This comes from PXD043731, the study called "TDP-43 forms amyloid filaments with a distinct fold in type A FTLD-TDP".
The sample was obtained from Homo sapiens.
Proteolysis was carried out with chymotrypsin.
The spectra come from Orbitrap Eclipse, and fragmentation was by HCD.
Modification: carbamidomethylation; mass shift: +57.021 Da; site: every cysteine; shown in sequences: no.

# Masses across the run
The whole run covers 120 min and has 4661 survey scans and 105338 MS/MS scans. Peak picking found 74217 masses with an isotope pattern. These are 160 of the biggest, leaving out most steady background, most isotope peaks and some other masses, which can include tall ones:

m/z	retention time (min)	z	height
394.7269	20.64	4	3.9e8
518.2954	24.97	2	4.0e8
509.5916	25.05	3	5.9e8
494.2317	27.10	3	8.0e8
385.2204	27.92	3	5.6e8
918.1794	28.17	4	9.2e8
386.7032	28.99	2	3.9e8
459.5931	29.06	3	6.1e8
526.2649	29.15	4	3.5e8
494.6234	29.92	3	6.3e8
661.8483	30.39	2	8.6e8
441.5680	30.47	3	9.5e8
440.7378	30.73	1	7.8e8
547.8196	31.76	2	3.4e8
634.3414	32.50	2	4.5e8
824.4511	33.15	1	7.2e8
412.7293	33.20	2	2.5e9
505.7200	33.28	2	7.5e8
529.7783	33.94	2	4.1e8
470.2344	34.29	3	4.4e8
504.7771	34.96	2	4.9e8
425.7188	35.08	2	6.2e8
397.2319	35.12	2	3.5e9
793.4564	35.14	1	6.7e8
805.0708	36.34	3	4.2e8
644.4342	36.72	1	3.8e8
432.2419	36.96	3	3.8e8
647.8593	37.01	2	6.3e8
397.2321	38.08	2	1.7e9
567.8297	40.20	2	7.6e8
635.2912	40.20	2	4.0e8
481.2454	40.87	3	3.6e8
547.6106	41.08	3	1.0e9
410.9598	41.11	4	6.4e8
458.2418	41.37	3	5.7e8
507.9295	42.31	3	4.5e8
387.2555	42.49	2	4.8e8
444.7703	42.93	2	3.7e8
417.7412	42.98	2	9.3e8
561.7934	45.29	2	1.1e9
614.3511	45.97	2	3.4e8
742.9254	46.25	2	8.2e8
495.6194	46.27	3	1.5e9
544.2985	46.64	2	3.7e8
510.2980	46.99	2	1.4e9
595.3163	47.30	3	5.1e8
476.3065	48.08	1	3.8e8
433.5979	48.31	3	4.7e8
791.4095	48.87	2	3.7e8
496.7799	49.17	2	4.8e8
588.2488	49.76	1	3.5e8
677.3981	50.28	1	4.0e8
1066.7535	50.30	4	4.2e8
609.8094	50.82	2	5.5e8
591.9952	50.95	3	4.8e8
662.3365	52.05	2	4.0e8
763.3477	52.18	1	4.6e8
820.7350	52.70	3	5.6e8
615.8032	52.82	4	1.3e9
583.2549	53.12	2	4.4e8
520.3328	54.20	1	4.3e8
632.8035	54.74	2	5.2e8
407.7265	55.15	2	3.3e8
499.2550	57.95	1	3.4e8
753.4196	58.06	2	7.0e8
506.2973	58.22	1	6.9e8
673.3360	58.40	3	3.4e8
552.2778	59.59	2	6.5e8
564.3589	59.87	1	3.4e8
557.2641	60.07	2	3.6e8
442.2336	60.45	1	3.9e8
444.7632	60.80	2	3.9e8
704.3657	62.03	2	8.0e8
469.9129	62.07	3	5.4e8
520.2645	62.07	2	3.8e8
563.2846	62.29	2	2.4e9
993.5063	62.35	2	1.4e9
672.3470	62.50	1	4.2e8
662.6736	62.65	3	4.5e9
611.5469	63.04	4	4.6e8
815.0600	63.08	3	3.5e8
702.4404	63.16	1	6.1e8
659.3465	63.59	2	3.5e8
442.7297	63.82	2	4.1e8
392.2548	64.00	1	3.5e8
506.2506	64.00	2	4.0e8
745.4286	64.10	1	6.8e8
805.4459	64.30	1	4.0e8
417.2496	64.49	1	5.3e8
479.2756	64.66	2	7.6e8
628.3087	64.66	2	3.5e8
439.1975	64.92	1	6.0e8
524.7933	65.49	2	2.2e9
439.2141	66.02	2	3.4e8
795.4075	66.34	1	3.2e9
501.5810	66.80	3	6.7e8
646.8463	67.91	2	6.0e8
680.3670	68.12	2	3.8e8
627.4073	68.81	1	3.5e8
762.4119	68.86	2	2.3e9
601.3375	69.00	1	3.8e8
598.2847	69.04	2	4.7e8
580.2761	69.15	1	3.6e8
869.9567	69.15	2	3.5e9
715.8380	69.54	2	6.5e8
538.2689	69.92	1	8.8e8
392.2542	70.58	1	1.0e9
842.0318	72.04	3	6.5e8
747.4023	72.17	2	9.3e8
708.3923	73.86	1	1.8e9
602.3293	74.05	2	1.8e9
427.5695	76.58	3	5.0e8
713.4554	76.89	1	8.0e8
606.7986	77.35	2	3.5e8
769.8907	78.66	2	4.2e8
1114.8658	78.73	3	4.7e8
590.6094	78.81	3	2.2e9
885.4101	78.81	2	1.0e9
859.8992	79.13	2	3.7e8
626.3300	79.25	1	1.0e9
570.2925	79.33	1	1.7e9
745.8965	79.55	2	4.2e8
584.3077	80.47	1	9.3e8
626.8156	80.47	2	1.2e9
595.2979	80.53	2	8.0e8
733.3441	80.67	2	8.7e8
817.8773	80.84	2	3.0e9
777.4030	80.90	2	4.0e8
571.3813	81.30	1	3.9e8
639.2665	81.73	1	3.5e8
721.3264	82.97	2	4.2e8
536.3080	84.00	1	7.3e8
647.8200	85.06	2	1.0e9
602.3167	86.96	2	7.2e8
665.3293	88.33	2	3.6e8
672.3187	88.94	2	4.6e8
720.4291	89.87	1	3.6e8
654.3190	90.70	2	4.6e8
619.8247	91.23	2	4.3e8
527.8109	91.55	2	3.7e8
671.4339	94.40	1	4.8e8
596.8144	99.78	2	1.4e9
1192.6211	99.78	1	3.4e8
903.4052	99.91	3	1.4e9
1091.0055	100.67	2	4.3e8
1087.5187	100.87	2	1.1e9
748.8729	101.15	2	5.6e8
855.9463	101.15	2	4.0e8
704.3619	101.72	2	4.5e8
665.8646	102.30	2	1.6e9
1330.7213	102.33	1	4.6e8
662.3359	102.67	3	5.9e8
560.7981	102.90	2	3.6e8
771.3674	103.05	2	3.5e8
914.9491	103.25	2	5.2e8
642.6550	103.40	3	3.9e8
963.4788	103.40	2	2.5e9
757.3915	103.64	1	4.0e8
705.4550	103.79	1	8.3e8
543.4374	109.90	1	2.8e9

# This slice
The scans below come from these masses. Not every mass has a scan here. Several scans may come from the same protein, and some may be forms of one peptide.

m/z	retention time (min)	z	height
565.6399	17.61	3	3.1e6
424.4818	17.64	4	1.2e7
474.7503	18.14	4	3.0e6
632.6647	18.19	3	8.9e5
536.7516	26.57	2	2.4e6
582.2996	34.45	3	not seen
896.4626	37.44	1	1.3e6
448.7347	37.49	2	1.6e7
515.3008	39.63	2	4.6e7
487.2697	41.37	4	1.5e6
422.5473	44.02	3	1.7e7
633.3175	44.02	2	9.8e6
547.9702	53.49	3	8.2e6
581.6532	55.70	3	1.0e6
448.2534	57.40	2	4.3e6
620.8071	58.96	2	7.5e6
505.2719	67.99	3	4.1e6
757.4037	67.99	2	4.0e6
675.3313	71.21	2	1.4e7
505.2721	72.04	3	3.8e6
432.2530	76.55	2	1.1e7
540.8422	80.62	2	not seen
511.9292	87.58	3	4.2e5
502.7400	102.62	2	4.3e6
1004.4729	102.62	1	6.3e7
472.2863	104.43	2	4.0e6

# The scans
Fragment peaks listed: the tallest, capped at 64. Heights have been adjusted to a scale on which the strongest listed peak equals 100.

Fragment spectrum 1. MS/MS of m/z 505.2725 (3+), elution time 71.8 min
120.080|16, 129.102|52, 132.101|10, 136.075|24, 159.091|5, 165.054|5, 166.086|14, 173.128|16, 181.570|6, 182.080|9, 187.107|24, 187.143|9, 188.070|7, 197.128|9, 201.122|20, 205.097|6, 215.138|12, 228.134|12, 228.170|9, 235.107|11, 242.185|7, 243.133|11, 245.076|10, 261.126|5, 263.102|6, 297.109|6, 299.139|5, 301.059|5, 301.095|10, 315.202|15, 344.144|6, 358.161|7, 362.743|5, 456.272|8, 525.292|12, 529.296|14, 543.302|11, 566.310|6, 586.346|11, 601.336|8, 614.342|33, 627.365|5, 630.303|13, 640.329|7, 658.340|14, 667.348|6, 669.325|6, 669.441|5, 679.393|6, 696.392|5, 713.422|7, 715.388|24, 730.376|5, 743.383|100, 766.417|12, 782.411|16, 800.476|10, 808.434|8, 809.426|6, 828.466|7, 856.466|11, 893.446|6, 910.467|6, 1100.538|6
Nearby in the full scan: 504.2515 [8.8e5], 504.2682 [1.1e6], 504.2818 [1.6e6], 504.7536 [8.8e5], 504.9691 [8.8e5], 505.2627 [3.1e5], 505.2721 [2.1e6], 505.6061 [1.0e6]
Hits:
* RWLSAEIEDVKPA (prob. 99%)
Fragment matches: imm W (159.091) | y2 (187.107) | y3 (315.202) | int EDV (344.144) | int IED (358.161) | b3 (456.272) | b4-18 (525.292) | y5 (529.296) | b4 (543.302) | a5 (586.346) | b5 (614.342) | y6-18 (640.329) | y6 (658.340) | a6 (715.388) | b6 (743.383) | a7 (828.466) | b7 (856.466) | b9 (1100.538)

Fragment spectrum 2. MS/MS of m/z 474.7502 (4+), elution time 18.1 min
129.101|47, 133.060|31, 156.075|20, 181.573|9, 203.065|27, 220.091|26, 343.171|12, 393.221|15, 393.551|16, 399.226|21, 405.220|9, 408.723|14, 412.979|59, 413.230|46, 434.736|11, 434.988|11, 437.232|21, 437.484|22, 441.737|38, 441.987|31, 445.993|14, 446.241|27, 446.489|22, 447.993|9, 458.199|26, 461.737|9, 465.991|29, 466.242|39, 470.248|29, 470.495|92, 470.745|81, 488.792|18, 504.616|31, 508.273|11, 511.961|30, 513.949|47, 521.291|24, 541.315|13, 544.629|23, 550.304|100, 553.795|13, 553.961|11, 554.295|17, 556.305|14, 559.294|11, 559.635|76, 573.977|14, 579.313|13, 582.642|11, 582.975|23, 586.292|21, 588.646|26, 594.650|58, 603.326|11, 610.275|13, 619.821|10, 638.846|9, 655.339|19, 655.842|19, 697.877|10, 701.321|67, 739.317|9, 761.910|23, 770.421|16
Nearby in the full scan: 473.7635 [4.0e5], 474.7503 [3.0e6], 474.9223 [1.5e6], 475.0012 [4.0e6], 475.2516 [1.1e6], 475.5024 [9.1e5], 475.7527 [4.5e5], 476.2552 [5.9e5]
Hits:
* DARDKDSIRRVVQHSN (prob. 99%)
Fragment matches: y1 (133.060) | y2-17 (203.065) | y2 (220.091) | b3 (343.171) | y10^3+ (399.226) | b10^3+ (405.220) | y15^4+ (445.993) | y15^4+ iso1 (446.241) | y15^4+ iso2 (446.489) | b4 (458.199) | precursor-18^4+ (470.248) | precursor-17^4+ (470.495) | precursor-17^4+ iso1 (470.745) | b13^3+ (513.949) | b14^3+ (559.635) | b5 (586.292) | b15^3+ (588.646) | y11^2+ (655.842) | b12-17^2+ (697.877) | b6 (701.321) | b13-17^2+ (761.910) | b13^2+ (770.421)

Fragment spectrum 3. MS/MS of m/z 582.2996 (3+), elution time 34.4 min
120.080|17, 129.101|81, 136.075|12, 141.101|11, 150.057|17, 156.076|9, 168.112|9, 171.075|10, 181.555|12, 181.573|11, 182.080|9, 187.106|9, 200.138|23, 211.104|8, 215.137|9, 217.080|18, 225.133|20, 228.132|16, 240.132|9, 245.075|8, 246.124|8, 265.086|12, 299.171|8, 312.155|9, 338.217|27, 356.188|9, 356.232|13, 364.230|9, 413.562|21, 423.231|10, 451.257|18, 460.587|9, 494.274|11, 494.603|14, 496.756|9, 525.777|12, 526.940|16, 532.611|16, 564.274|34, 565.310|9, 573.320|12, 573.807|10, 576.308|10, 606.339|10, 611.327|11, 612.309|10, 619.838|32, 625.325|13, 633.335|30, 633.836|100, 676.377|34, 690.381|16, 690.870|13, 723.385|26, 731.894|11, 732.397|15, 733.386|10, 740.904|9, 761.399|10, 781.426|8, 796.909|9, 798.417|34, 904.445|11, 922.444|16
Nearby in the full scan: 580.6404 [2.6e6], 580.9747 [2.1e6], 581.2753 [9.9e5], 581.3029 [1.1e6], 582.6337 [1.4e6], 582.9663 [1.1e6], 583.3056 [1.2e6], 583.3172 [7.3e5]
Hits:
* ITRDKVERMHITDM (prob. 90%)
Fragment matches: y1 (150.057) | b2 (215.137) | y2 (265.086) | b5-17^2+ (299.171) | b9^2+ (565.310) | b10-17^2+ (625.325) | b10^2+ (633.836) | b11^2+ (690.381) | b12-18^2+ (731.894) | b12-17^2+ (732.397) | b12^2+ (740.904) | b13^2+ (798.417)

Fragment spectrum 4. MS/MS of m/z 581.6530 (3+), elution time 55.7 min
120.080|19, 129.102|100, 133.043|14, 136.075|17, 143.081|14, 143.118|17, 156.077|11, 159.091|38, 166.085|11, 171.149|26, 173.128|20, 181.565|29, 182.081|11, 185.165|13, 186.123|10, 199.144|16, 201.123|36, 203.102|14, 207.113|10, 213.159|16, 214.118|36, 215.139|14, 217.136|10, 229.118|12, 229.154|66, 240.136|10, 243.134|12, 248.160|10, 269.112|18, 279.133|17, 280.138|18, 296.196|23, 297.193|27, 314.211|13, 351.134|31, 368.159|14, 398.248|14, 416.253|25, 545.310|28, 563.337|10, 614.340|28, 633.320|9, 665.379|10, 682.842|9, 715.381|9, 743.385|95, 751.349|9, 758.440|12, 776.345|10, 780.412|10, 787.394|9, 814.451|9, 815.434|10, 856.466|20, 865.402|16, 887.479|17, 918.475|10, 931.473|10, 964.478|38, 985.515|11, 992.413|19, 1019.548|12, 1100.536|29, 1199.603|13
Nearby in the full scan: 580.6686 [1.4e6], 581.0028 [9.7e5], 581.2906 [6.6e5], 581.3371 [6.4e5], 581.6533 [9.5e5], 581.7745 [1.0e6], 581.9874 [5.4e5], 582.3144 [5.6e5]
Compared with scan 1, the neutral mass is about 229.14 Da heavier. Recurring here: that scan's b5, b6, b7 and b9. Moved by the same mass: scan 1's y2 to 416.253 (y4 here), y5 to 758.440 (y7 here), y6 to 887.479 (y8 here).
Hits:
* RWLSAEIEDVKPAKT (prob. 99%)
Fragment matches: imm W (159.091) | y2 (248.160) | int KPA (297.193) | y4 (416.253) | b5 (614.340) | b6 (743.385) | y7 (758.440) | b7 (856.466) | y8 (887.479) | b8 (985.515) | b9 (1100.536) | b10 (1199.603)

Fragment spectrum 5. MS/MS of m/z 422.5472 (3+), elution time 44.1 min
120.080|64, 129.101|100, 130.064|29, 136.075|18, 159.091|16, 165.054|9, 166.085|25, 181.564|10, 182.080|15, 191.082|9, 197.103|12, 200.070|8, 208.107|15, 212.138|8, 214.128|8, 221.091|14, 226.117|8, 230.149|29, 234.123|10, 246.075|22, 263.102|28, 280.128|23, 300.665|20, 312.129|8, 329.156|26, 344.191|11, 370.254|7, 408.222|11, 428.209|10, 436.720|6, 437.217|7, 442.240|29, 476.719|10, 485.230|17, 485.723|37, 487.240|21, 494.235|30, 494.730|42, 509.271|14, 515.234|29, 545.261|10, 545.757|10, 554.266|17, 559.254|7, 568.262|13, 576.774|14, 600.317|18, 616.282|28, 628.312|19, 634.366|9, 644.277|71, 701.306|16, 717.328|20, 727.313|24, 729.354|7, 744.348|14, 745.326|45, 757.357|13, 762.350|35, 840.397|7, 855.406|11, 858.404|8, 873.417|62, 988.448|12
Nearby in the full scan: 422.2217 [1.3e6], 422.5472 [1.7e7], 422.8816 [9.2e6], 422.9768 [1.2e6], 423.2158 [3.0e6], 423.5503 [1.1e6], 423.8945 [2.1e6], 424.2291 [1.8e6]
Hits:
* IGRDWETKNF (prob. 99%)
Fragment matches: imm F (120.080) | imm W (159.091) | y1 (166.085) | y2-17 (263.102) | y2 (280.128) | int GRD (329.156) | int TKN (344.191) | y3 (408.222) | b4 (442.240) | y4 (509.271) | int GRDW (515.234) | y9-17^2+ (568.262) | y9^2+ (576.774) | b5 (628.312) | b6 (757.357) | b7-18 (840.397) | b7 (858.404)

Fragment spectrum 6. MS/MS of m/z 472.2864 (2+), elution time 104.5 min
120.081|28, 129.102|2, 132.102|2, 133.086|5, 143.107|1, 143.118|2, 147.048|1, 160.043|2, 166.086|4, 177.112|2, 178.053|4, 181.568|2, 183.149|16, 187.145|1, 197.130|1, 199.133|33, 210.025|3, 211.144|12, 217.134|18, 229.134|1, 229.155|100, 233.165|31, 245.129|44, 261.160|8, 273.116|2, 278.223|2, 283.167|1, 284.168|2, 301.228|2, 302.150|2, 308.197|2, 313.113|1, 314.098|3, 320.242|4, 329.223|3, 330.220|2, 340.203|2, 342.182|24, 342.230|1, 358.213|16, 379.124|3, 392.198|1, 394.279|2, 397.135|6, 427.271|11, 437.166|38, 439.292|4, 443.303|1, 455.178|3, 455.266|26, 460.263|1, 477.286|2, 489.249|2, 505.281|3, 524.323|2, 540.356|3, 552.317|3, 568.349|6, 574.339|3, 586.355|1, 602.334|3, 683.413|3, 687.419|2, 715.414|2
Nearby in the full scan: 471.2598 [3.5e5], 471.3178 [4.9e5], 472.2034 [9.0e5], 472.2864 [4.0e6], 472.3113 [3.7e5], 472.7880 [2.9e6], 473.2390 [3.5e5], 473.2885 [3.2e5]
Hits:
* FLPFPLPL (prob. 99%)
Fragment matches: imm F (120.081) | y1 (132.102) | y2-18 (211.144) | y2 (229.155) | a2 (233.165) | b2 (261.160) | int PLP (308.197) | a3 (330.220) | b3-18 (340.203) | int PFP (342.182) | b3 (358.213) | y4 (439.292) | int LPFP (455.266) | a4 (477.286) | b4 (505.281) | int PFPLP (552.317) | a5 (574.339) | y5 (586.355) | b5 (602.334) | y6 (683.413) | a6 (687.419) | b6 (715.414)

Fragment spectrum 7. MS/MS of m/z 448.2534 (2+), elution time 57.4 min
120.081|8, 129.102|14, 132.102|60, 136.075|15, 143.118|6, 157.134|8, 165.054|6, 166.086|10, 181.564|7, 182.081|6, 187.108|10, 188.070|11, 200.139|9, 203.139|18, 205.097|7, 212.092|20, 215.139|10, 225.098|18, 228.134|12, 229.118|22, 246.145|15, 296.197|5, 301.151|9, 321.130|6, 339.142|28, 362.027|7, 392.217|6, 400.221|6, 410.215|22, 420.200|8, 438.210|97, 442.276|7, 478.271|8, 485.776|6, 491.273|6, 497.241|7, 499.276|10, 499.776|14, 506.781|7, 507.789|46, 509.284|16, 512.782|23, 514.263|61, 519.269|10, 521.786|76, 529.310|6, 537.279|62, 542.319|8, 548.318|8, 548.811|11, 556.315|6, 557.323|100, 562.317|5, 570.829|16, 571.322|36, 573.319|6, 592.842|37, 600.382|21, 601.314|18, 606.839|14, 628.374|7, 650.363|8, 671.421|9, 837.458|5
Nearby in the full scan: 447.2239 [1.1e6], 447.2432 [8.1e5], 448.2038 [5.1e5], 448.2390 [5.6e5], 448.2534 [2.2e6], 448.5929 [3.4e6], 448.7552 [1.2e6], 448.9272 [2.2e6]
Hits:
* HSNVVINL (prob. 99%)
Fragment matches: y1 (132.102) | b2 (225.098) | y2-18 (228.134) | y2-17 (229.118) | y2 (246.145) | int SNV (301.151) | b3-18 (321.130) | b3 (339.142) | int SNVV (400.221) | a4 (410.215) | b4-18 (420.200) | b4 (438.210) | a5 (509.284) | b5-18 (519.269) | b5 (537.279) | b6 (650.363)

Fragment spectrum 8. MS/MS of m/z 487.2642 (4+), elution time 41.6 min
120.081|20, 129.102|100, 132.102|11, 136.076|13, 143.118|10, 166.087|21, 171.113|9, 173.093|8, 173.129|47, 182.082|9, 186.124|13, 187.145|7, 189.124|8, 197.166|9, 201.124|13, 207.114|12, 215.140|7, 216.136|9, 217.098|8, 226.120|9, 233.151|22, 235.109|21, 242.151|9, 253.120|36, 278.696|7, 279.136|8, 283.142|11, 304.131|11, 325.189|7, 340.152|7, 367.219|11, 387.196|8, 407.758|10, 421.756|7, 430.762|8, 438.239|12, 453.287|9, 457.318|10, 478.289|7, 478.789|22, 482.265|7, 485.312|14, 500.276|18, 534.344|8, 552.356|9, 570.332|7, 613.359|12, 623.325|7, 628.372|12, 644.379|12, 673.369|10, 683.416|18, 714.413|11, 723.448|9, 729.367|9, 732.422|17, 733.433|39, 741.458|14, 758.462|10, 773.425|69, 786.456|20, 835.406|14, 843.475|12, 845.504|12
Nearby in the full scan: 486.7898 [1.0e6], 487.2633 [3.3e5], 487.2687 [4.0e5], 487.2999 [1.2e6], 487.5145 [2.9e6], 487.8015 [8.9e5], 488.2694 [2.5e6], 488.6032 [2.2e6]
Hits:
* VSKGIVNAVKDPDANGKSF (prob. 90%)
Fragment matches: imm F (120.081) | y1 (166.087) | y2-18 (235.109) | y2 (253.120) | y4 (438.239) | a5 (457.318) | b5 (485.312) | y6 (623.325) | y8 (835.406)

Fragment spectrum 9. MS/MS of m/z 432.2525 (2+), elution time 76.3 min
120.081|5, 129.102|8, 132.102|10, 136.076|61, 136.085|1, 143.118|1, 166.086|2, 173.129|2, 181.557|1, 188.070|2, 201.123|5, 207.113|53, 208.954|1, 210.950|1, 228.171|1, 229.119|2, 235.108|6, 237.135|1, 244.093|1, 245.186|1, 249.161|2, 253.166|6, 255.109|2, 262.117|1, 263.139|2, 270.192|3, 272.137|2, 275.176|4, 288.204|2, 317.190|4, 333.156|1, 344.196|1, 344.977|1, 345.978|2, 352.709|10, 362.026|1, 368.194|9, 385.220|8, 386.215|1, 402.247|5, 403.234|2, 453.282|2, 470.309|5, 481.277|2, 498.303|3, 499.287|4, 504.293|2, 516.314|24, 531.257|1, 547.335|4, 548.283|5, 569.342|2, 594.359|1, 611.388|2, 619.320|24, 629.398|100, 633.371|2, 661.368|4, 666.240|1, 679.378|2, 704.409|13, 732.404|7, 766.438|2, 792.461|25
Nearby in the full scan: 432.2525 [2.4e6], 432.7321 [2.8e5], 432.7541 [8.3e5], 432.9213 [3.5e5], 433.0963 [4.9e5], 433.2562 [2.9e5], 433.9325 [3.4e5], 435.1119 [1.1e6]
Hits:
* AYLRDLL (prob. 99%)
Fragment matches: y1 (132.102) | imm Y (136.076) | int DL-28 (201.123) | a2 (207.113) | int DL (229.119) | b2 (235.108) | y2 (245.186) | int LR (270.192) | int RD (272.137) | int LRD (385.220) | y4-18 (498.303) | y4-17 (499.287) | b4 (504.293) | y4 (516.314) | int YLRD (548.283) | y5-18 (611.388) | b5 (619.320) | y5 (629.398) | a6 (704.409) | b6 (732.404) | y6 (792.461)

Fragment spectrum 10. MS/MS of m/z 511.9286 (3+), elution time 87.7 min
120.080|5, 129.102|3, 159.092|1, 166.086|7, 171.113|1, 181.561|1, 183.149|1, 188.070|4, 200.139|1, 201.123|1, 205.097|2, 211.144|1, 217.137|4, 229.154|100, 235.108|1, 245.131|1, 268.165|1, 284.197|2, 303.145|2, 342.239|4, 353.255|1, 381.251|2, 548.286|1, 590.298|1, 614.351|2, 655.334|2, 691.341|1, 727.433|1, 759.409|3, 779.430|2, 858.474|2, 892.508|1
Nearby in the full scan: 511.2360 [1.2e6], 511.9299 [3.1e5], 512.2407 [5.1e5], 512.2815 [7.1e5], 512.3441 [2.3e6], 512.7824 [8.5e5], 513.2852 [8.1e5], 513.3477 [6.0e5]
Hits:
* MQNIKDITSSIHF (prob. 90%)
Fragment matches: imm F (120.080) | y1 (166.086) | y2 (303.145) | y5 (590.298) | y6 (691.341)

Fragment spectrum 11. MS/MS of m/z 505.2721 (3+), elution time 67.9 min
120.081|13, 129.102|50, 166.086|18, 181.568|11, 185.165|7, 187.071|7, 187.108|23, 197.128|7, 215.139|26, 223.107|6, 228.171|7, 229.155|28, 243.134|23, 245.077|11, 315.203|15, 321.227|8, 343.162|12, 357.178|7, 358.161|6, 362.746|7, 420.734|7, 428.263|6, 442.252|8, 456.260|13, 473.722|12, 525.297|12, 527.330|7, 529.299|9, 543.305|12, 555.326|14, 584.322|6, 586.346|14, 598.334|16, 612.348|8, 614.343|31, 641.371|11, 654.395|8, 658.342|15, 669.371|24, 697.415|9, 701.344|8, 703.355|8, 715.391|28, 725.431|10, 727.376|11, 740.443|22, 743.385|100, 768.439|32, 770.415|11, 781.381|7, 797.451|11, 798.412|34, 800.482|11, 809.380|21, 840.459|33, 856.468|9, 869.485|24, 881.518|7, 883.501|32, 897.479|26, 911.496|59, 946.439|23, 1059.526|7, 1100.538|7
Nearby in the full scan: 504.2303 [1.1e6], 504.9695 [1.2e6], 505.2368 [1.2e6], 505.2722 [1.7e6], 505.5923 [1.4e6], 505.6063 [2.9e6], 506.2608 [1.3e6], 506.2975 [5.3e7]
The same precursor as scan 1, but 4 min earlier. Shared peaks include scan 1's b5, b6, b7, b9, y2, y3, y5 and y6.
Hits:
* RWLSAEIEDVKPA (prob. 99%)
Fragment matches: y2 (187.108) | y3 (315.203) | int IED (358.161) | b4-18 (525.297) | y5 (529.299) | b4 (543.305) | a5 (586.346) | b5 (614.343) | y6 (658.342) | a6 (715.391) | b6 (743.385) | b7 (856.468) | b9 (1100.538)

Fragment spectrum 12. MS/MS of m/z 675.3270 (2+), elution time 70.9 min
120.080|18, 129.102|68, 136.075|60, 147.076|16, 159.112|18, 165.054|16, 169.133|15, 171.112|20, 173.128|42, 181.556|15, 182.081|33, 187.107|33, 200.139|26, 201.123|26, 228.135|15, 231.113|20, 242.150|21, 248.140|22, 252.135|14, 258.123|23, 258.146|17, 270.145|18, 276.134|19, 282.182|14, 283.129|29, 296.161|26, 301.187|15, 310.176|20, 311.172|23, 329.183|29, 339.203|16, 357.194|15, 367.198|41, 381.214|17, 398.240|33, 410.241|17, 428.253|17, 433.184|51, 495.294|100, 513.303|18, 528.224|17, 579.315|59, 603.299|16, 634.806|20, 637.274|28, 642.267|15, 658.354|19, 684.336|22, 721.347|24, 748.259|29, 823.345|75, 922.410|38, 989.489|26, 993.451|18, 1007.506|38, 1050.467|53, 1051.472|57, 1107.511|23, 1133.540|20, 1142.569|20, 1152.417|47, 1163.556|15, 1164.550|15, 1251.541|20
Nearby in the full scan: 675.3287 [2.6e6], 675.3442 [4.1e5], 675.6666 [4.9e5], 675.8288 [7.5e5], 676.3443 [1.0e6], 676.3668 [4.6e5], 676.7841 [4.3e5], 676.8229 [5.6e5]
Hits:
* VSLGAVGEGFHNY (prob. 99%)
Fragment matches: imm F (120.080) | imm Y (136.075) | a2 (159.112) | y1 (182.081) | b2 (187.107) | int GAV (228.135) | int LGA (242.150) | int SLG (258.146) | b3-18 (282.182) | int SLGA (329.183) | b4-18 (339.203) | b5-18 (410.241) | b5 (428.253) | y3 (433.184) | y5 (637.274) | y7 (823.345) | y8 (922.410) | y9 (993.451) | y10 (1050.467) | y10 iso1 (1051.472) | y11 (1163.556) | y11 iso1 (1164.550)

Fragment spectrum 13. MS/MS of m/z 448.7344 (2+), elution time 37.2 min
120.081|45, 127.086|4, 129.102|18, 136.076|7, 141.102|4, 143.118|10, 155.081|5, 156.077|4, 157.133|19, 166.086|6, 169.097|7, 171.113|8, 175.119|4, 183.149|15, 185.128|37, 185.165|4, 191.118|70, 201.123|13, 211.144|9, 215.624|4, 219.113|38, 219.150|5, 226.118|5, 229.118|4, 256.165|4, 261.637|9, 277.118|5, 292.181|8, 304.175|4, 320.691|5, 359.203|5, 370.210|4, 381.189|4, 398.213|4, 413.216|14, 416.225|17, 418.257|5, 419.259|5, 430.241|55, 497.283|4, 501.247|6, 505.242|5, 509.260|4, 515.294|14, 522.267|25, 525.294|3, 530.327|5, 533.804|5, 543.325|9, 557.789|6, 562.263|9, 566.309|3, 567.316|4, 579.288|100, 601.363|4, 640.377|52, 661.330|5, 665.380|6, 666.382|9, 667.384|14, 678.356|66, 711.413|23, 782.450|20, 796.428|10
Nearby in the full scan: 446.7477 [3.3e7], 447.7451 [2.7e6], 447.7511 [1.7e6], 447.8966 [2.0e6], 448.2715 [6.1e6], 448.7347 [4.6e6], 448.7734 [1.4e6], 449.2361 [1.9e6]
Hits:
* AFVGPSRY (prob. 99%)
Fragment matches: imm F (120.081) | int GP-28 (127.086) | imm Y (136.076) | int GP (155.081) | a2 (191.118) | b2 (219.113) | y4^2+ (261.637) | int GPSR (398.213) | y7^2+ (413.216) | y4-17 (505.242) | y4 (522.267) | y5-17 (562.263) | y5 (579.288) | y6-17 (661.330) | y6 (678.356)

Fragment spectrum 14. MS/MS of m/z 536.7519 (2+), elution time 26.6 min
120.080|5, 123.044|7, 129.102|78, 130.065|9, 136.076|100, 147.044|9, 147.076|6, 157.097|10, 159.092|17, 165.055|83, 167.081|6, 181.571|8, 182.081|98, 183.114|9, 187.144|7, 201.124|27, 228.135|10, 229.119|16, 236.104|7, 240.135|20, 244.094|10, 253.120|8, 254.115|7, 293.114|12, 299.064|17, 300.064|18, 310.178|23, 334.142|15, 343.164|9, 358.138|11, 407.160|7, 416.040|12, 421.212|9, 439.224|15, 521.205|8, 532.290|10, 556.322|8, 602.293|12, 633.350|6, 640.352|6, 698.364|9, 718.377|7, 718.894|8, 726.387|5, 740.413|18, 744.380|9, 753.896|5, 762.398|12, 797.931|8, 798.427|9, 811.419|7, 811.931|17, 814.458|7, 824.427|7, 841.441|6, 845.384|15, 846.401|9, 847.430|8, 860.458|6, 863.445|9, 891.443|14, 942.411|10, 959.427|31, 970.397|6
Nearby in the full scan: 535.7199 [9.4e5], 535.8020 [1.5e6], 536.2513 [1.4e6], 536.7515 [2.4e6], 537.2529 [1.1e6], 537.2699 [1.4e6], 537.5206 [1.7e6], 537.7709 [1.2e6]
Hits:
* INDQYEKY (prob. 99%)
Fragment matches: imm Y (136.076) | y1 (182.081) | b2 (228.135) | y2 (310.178) | b3 (343.164) | int NDQ (358.138) | int DQY (407.160) | y3-18 (421.212) | y3 (439.224) | int NDQY (521.205) | y4 (602.293) | y6 (845.384) | b7 (891.443) | y7-17 (942.411) | y7 (959.427)

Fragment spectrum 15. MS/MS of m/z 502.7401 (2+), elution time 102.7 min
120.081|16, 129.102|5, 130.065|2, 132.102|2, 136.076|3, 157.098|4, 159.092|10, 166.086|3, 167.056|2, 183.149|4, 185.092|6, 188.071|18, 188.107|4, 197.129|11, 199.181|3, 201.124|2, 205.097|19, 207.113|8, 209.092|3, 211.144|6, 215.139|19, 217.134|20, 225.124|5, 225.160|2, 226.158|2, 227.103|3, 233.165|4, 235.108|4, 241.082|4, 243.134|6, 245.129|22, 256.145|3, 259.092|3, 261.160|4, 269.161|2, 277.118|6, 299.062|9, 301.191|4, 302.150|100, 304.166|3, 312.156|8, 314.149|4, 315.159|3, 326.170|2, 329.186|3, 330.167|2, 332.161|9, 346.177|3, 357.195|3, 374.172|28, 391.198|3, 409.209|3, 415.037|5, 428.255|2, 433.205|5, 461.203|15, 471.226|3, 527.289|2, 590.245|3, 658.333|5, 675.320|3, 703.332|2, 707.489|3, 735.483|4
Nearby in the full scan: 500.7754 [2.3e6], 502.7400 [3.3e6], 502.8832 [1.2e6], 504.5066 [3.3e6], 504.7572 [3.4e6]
Hits:
* EISPFEPW (prob. 95%)
Fragment matches: imm F (120.081) | int SP-28 (157.098) | imm W (159.092) | int SP (185.092) | int IS (201.124) | y1 (205.097) | int EP-18 (209.092) | a2 (215.139) | int PF-28 (217.134) | b2-18 (225.124) | int EP (227.103) | b2 (243.134) | int PF (245.129) | int FE (277.118) | y2 (302.150) | b3-18 (312.156) | int SPF-18 (314.149) | b3 (330.167) | int SPF (332.161) | int PFE (374.172) | b4-18 (409.209) | int SPFE (461.203) | int PFEP (471.226) | y5 (675.320) | b6 (703.332)

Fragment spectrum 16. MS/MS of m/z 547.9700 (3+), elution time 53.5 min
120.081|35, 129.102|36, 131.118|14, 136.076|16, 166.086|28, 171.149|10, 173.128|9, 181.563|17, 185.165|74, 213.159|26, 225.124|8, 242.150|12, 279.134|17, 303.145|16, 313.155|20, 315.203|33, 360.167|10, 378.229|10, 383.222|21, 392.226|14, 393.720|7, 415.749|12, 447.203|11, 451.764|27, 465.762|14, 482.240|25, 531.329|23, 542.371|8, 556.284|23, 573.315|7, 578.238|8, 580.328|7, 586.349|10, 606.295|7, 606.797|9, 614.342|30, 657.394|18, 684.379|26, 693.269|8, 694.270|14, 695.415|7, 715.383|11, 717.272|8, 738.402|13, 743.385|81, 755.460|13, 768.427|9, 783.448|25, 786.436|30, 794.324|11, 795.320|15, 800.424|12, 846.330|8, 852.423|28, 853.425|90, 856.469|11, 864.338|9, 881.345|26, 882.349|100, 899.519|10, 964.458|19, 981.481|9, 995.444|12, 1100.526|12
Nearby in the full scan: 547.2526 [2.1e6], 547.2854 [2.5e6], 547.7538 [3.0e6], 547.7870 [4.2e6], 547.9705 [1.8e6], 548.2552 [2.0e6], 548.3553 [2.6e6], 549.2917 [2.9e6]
Compared with scan 4, this peptide measures about 101.05 Da lighter. The peaks in common include scan 4's b5, b6 and b7. Moved by the same mass: scan 4's y4 to 315.203 (y3 here), y7 to 657.394 (y6 here), y8 to 786.436 (y7 here).
Hits:
* RWLSAEIEDVKPAK (prob. 90%)
Fragment matches: y1-18 (129.102) | y3 (315.203) | y7^2+ (393.720) | y5 (542.371) | a5 (586.349) | b5 (614.342) | y6 (657.394) | b6 (743.385) | y7-18 (768.427) | y7 (786.436) | b7 (856.469) | y8 (899.519)

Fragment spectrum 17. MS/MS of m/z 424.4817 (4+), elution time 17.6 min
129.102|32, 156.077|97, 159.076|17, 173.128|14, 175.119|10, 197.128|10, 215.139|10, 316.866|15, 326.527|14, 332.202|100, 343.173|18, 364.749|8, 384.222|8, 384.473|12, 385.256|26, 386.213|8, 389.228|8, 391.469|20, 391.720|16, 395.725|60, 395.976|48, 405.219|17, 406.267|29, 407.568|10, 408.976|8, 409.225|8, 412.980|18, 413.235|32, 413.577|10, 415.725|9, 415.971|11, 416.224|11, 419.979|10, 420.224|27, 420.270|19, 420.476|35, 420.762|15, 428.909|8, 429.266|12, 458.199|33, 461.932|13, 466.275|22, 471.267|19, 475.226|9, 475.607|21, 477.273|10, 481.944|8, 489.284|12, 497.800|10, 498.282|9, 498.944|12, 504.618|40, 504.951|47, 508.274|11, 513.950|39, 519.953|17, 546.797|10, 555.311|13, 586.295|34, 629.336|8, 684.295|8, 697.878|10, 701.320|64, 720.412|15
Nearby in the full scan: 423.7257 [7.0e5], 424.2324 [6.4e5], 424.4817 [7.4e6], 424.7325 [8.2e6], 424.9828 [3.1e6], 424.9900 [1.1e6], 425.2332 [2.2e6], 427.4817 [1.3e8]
Compared with scan 2, the neutral mass is about 201.07 Da lighter. Recurring here: scan 2's b3, b4, b5, b6, b10^3+ and b13^3+. Shifted by that mass, divided by the ion's charge: that scan's y10^3+ to 332.202 (y8^3+ here), y11^2+ to 555.311 (y9^2+ here), y15^4+ to 395.725 (y13^4+ here).
Hits:
* DARDKDSIRRVVQH (prob. 99%)
Fragment matches: y1 (156.077) | a2 (159.076) | y8^3+ (332.202) | b3 (343.173) | y6-17^2+ (389.228) | y13^4+ (395.725) | y13^4+ iso1 (395.976) | b10^3+ (405.219) | precursor-18^4+ (419.979) | precursor-17^4+ (420.224) | precursor-17^4+ iso1 (420.476) | b4 (458.199) | b12^3+ (471.267) | y8-17^2+ (489.284) | y8^2+ (497.800) | b13^3+ (513.950) | y9-17^2+ (546.797) | y9^2+ (555.311) | b5 (586.295) | b6-17 (684.295) | b12-17^2+ (697.878) | b6 (701.320)

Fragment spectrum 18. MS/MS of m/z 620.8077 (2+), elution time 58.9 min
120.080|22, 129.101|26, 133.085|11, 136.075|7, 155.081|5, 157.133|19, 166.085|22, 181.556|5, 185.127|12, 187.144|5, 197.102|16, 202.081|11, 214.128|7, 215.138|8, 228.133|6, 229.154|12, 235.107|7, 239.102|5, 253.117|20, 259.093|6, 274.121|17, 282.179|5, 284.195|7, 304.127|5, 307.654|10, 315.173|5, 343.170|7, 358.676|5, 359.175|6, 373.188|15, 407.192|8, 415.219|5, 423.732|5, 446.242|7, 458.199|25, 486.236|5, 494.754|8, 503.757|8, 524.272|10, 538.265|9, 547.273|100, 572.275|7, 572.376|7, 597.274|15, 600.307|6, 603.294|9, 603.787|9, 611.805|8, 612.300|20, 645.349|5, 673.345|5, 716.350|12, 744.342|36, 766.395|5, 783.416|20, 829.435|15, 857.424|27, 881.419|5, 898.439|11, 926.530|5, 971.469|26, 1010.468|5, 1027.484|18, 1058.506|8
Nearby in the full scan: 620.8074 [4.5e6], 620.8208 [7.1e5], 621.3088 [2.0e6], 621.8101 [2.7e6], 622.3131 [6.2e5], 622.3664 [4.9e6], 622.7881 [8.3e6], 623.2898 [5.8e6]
Hits:
* GREDRFLNSF (prob. 99%)
Fragment matches: imm F (120.080) | y1 (166.085) | b2-17 (197.102) | int NS (202.081) | b2 (214.128) | int LN (228.133) | y2-18 (235.107) | y2 (253.117) | b5^2+ (307.654) | a3 (315.173) | b3 (343.170) | b4 (458.199) | b8-17^2+ (486.236) | b8^2+ (494.754) | b9^2+ (538.265) | b5-17 (597.274) | precursor-18^2+ (611.805) | precursor-17^2+ (612.300) | b6-17 (744.342) | y6-17 (766.395) | y6 (783.416) | b7-17 (857.424) | y7-17 (881.419) | y7 (898.439) | b8-17 (971.469) | y8-17 (1010.468) | y8 (1027.484) | b9-17 (1058.506)

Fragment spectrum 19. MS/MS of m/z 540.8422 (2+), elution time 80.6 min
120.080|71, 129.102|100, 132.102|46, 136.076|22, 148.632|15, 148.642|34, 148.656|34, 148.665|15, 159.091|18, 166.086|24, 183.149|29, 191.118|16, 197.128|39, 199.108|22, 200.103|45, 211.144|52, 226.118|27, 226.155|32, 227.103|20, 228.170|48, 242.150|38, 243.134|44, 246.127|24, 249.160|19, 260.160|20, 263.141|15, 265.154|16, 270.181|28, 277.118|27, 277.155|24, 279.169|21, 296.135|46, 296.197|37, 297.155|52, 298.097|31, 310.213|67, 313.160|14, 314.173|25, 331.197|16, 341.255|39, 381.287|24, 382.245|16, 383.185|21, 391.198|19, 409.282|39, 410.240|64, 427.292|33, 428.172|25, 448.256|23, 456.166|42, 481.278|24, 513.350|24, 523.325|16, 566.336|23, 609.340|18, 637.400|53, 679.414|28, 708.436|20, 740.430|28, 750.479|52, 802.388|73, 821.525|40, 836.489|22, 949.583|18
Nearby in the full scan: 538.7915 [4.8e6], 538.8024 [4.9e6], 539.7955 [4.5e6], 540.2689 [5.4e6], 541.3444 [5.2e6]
Hits:
* VKIPQAIAQL (prob. 99%)
Fragment matches: y1 (132.102) | b2-17 (211.144) | b2 (228.170) | y2-18 (242.150) | y2-17 (243.134) | y2 (260.160) | int PQA (297.155) | y3-17 (314.173) | y3 (331.197) | b3 (341.255) | int IPQA (410.240) | int PQAIA (481.278) | b6 (637.400) | y7 (740.430) | b7 (750.479) | b8 (821.525) | y8-17 (836.489) | b9 (949.583)

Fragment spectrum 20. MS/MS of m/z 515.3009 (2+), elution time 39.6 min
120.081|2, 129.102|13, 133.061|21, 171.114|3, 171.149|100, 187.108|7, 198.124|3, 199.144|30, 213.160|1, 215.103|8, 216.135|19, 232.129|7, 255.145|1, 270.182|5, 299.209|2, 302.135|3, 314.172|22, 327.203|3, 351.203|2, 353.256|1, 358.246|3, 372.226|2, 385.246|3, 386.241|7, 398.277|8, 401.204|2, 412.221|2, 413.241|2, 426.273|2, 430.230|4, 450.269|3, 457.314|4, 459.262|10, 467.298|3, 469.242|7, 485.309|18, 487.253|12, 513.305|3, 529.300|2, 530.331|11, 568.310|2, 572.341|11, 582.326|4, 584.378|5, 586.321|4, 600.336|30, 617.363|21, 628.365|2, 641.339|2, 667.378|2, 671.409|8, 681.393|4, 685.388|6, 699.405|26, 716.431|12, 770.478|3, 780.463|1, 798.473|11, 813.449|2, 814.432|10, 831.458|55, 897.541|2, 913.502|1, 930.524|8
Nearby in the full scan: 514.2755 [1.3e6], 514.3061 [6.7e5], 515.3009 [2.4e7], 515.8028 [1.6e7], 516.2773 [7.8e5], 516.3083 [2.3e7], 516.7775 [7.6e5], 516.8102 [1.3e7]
Hits:
* VVDVSKGIVN (prob. 99%)
Fragment matches: y1 (133.061) | int GI (171.114) | a2 (171.149) | int VS (187.108) | int SK-18 (198.124) | b2 (199.144) | int IV (213.160) | y2-17 (215.103) | int SK (216.135) | y2 (232.129) | int GIV (270.182) | int KGI (299.209) | int DVS (302.135) | b3 (314.172) | y3-18 (327.203) | int VSKG (372.226) | a4 (385.246) | int SKGI (386.241) | int KGIV (398.277) | int VDVS (401.204) | b4 (413.241) | int DVSK (430.230) | y5-17 (513.305) | y5 (530.331) | y6-17 (600.336) | y6 (617.363) | b6 (628.365) | b7-18 (667.378) | b7 (685.388) | y7-17 (699.405) | y7 (716.431) | a8 (770.478) | b8-18 (780.463) | b8 (798.473) | y8-18 (813.449) | y8-17 (814.432) | y8 (831.458) | b9 (897.541) | y9-17 (913.502) | y9 (930.524)

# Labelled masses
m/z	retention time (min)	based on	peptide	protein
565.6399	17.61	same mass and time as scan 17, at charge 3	DARDKDSIRRVVQH	NDUFA9
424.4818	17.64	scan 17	DARDKDSIRRVVQH	NDUFA9
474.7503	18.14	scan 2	DARDKDSIRRVVQHSN	NDUFA9
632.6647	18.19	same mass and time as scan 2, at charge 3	DARDKDSIRRVVQHSN	NDUFA9
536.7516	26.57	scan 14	INDQYEKY	SEPTIN9
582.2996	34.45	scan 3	ITRDKVERMHITDM	NDUFA9
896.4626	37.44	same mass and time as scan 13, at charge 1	AFVGPSRY	NDUFA9
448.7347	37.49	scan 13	AFVGPSRY	NDUFA9
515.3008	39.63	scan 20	VVDVSKGIVN	NDUFA9
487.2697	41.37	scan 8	VSKGIVNAVKDPDANGKSF	NDUFA9
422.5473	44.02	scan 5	IGRDWETKNF	NDUFA9
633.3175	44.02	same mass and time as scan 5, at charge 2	IGRDWETKNF	NDUFA9
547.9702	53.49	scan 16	RWLSAEIEDVKPAK	NDUFA9
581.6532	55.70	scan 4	RWLSAEIEDVKPAKT	NDUFA9
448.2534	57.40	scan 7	HSNVVINL	NDUFA9
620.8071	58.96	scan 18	GREDRFLNSF	NDUFA9
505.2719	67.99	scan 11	RWLSAEIEDVKPA	NDUFA9
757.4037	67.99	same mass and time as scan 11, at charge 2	RWLSAEIEDVKPA	NDUFA9
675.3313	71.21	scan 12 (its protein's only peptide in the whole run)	VSLGAVGEGFHNY	SCD (rests on one peptide)
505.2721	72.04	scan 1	RWLSAEIEDVKPA	NDUFA9
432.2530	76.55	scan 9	AYLRDLL	SEPTIN9
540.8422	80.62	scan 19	VKIPQAIAQL	NDUFA9
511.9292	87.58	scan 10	MQNIKDITSSIHF	SEPTIN9
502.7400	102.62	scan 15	EISPFEPW	NDUFA9
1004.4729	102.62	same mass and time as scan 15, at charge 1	EISPFEPW	NDUFA9
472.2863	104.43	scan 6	FLPFPLPL	NDUFA9

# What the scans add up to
- Scans 1, 2, 3, 4, 5, 6, 7, 8, 11, 13, 15, 16, 17, 18, 19 and 20: 15 peptides of NADH dehydrogenase [ubiquinone] 1 alpha subcomplex subunit 9, mitochondrial (NDUFA9, Q16795). These scans cover residues 109-139, 146-155, 208-217, 242-271, 288-295, 306-327 and 360-374 of its 377 residues.
- Scans 9, 10 and 14: 3 peptides of Septin-9 (SEPTIN9, Q9UHD8). These scans cover residues 383-390, 534-540 and 545-557 of its 586 residues.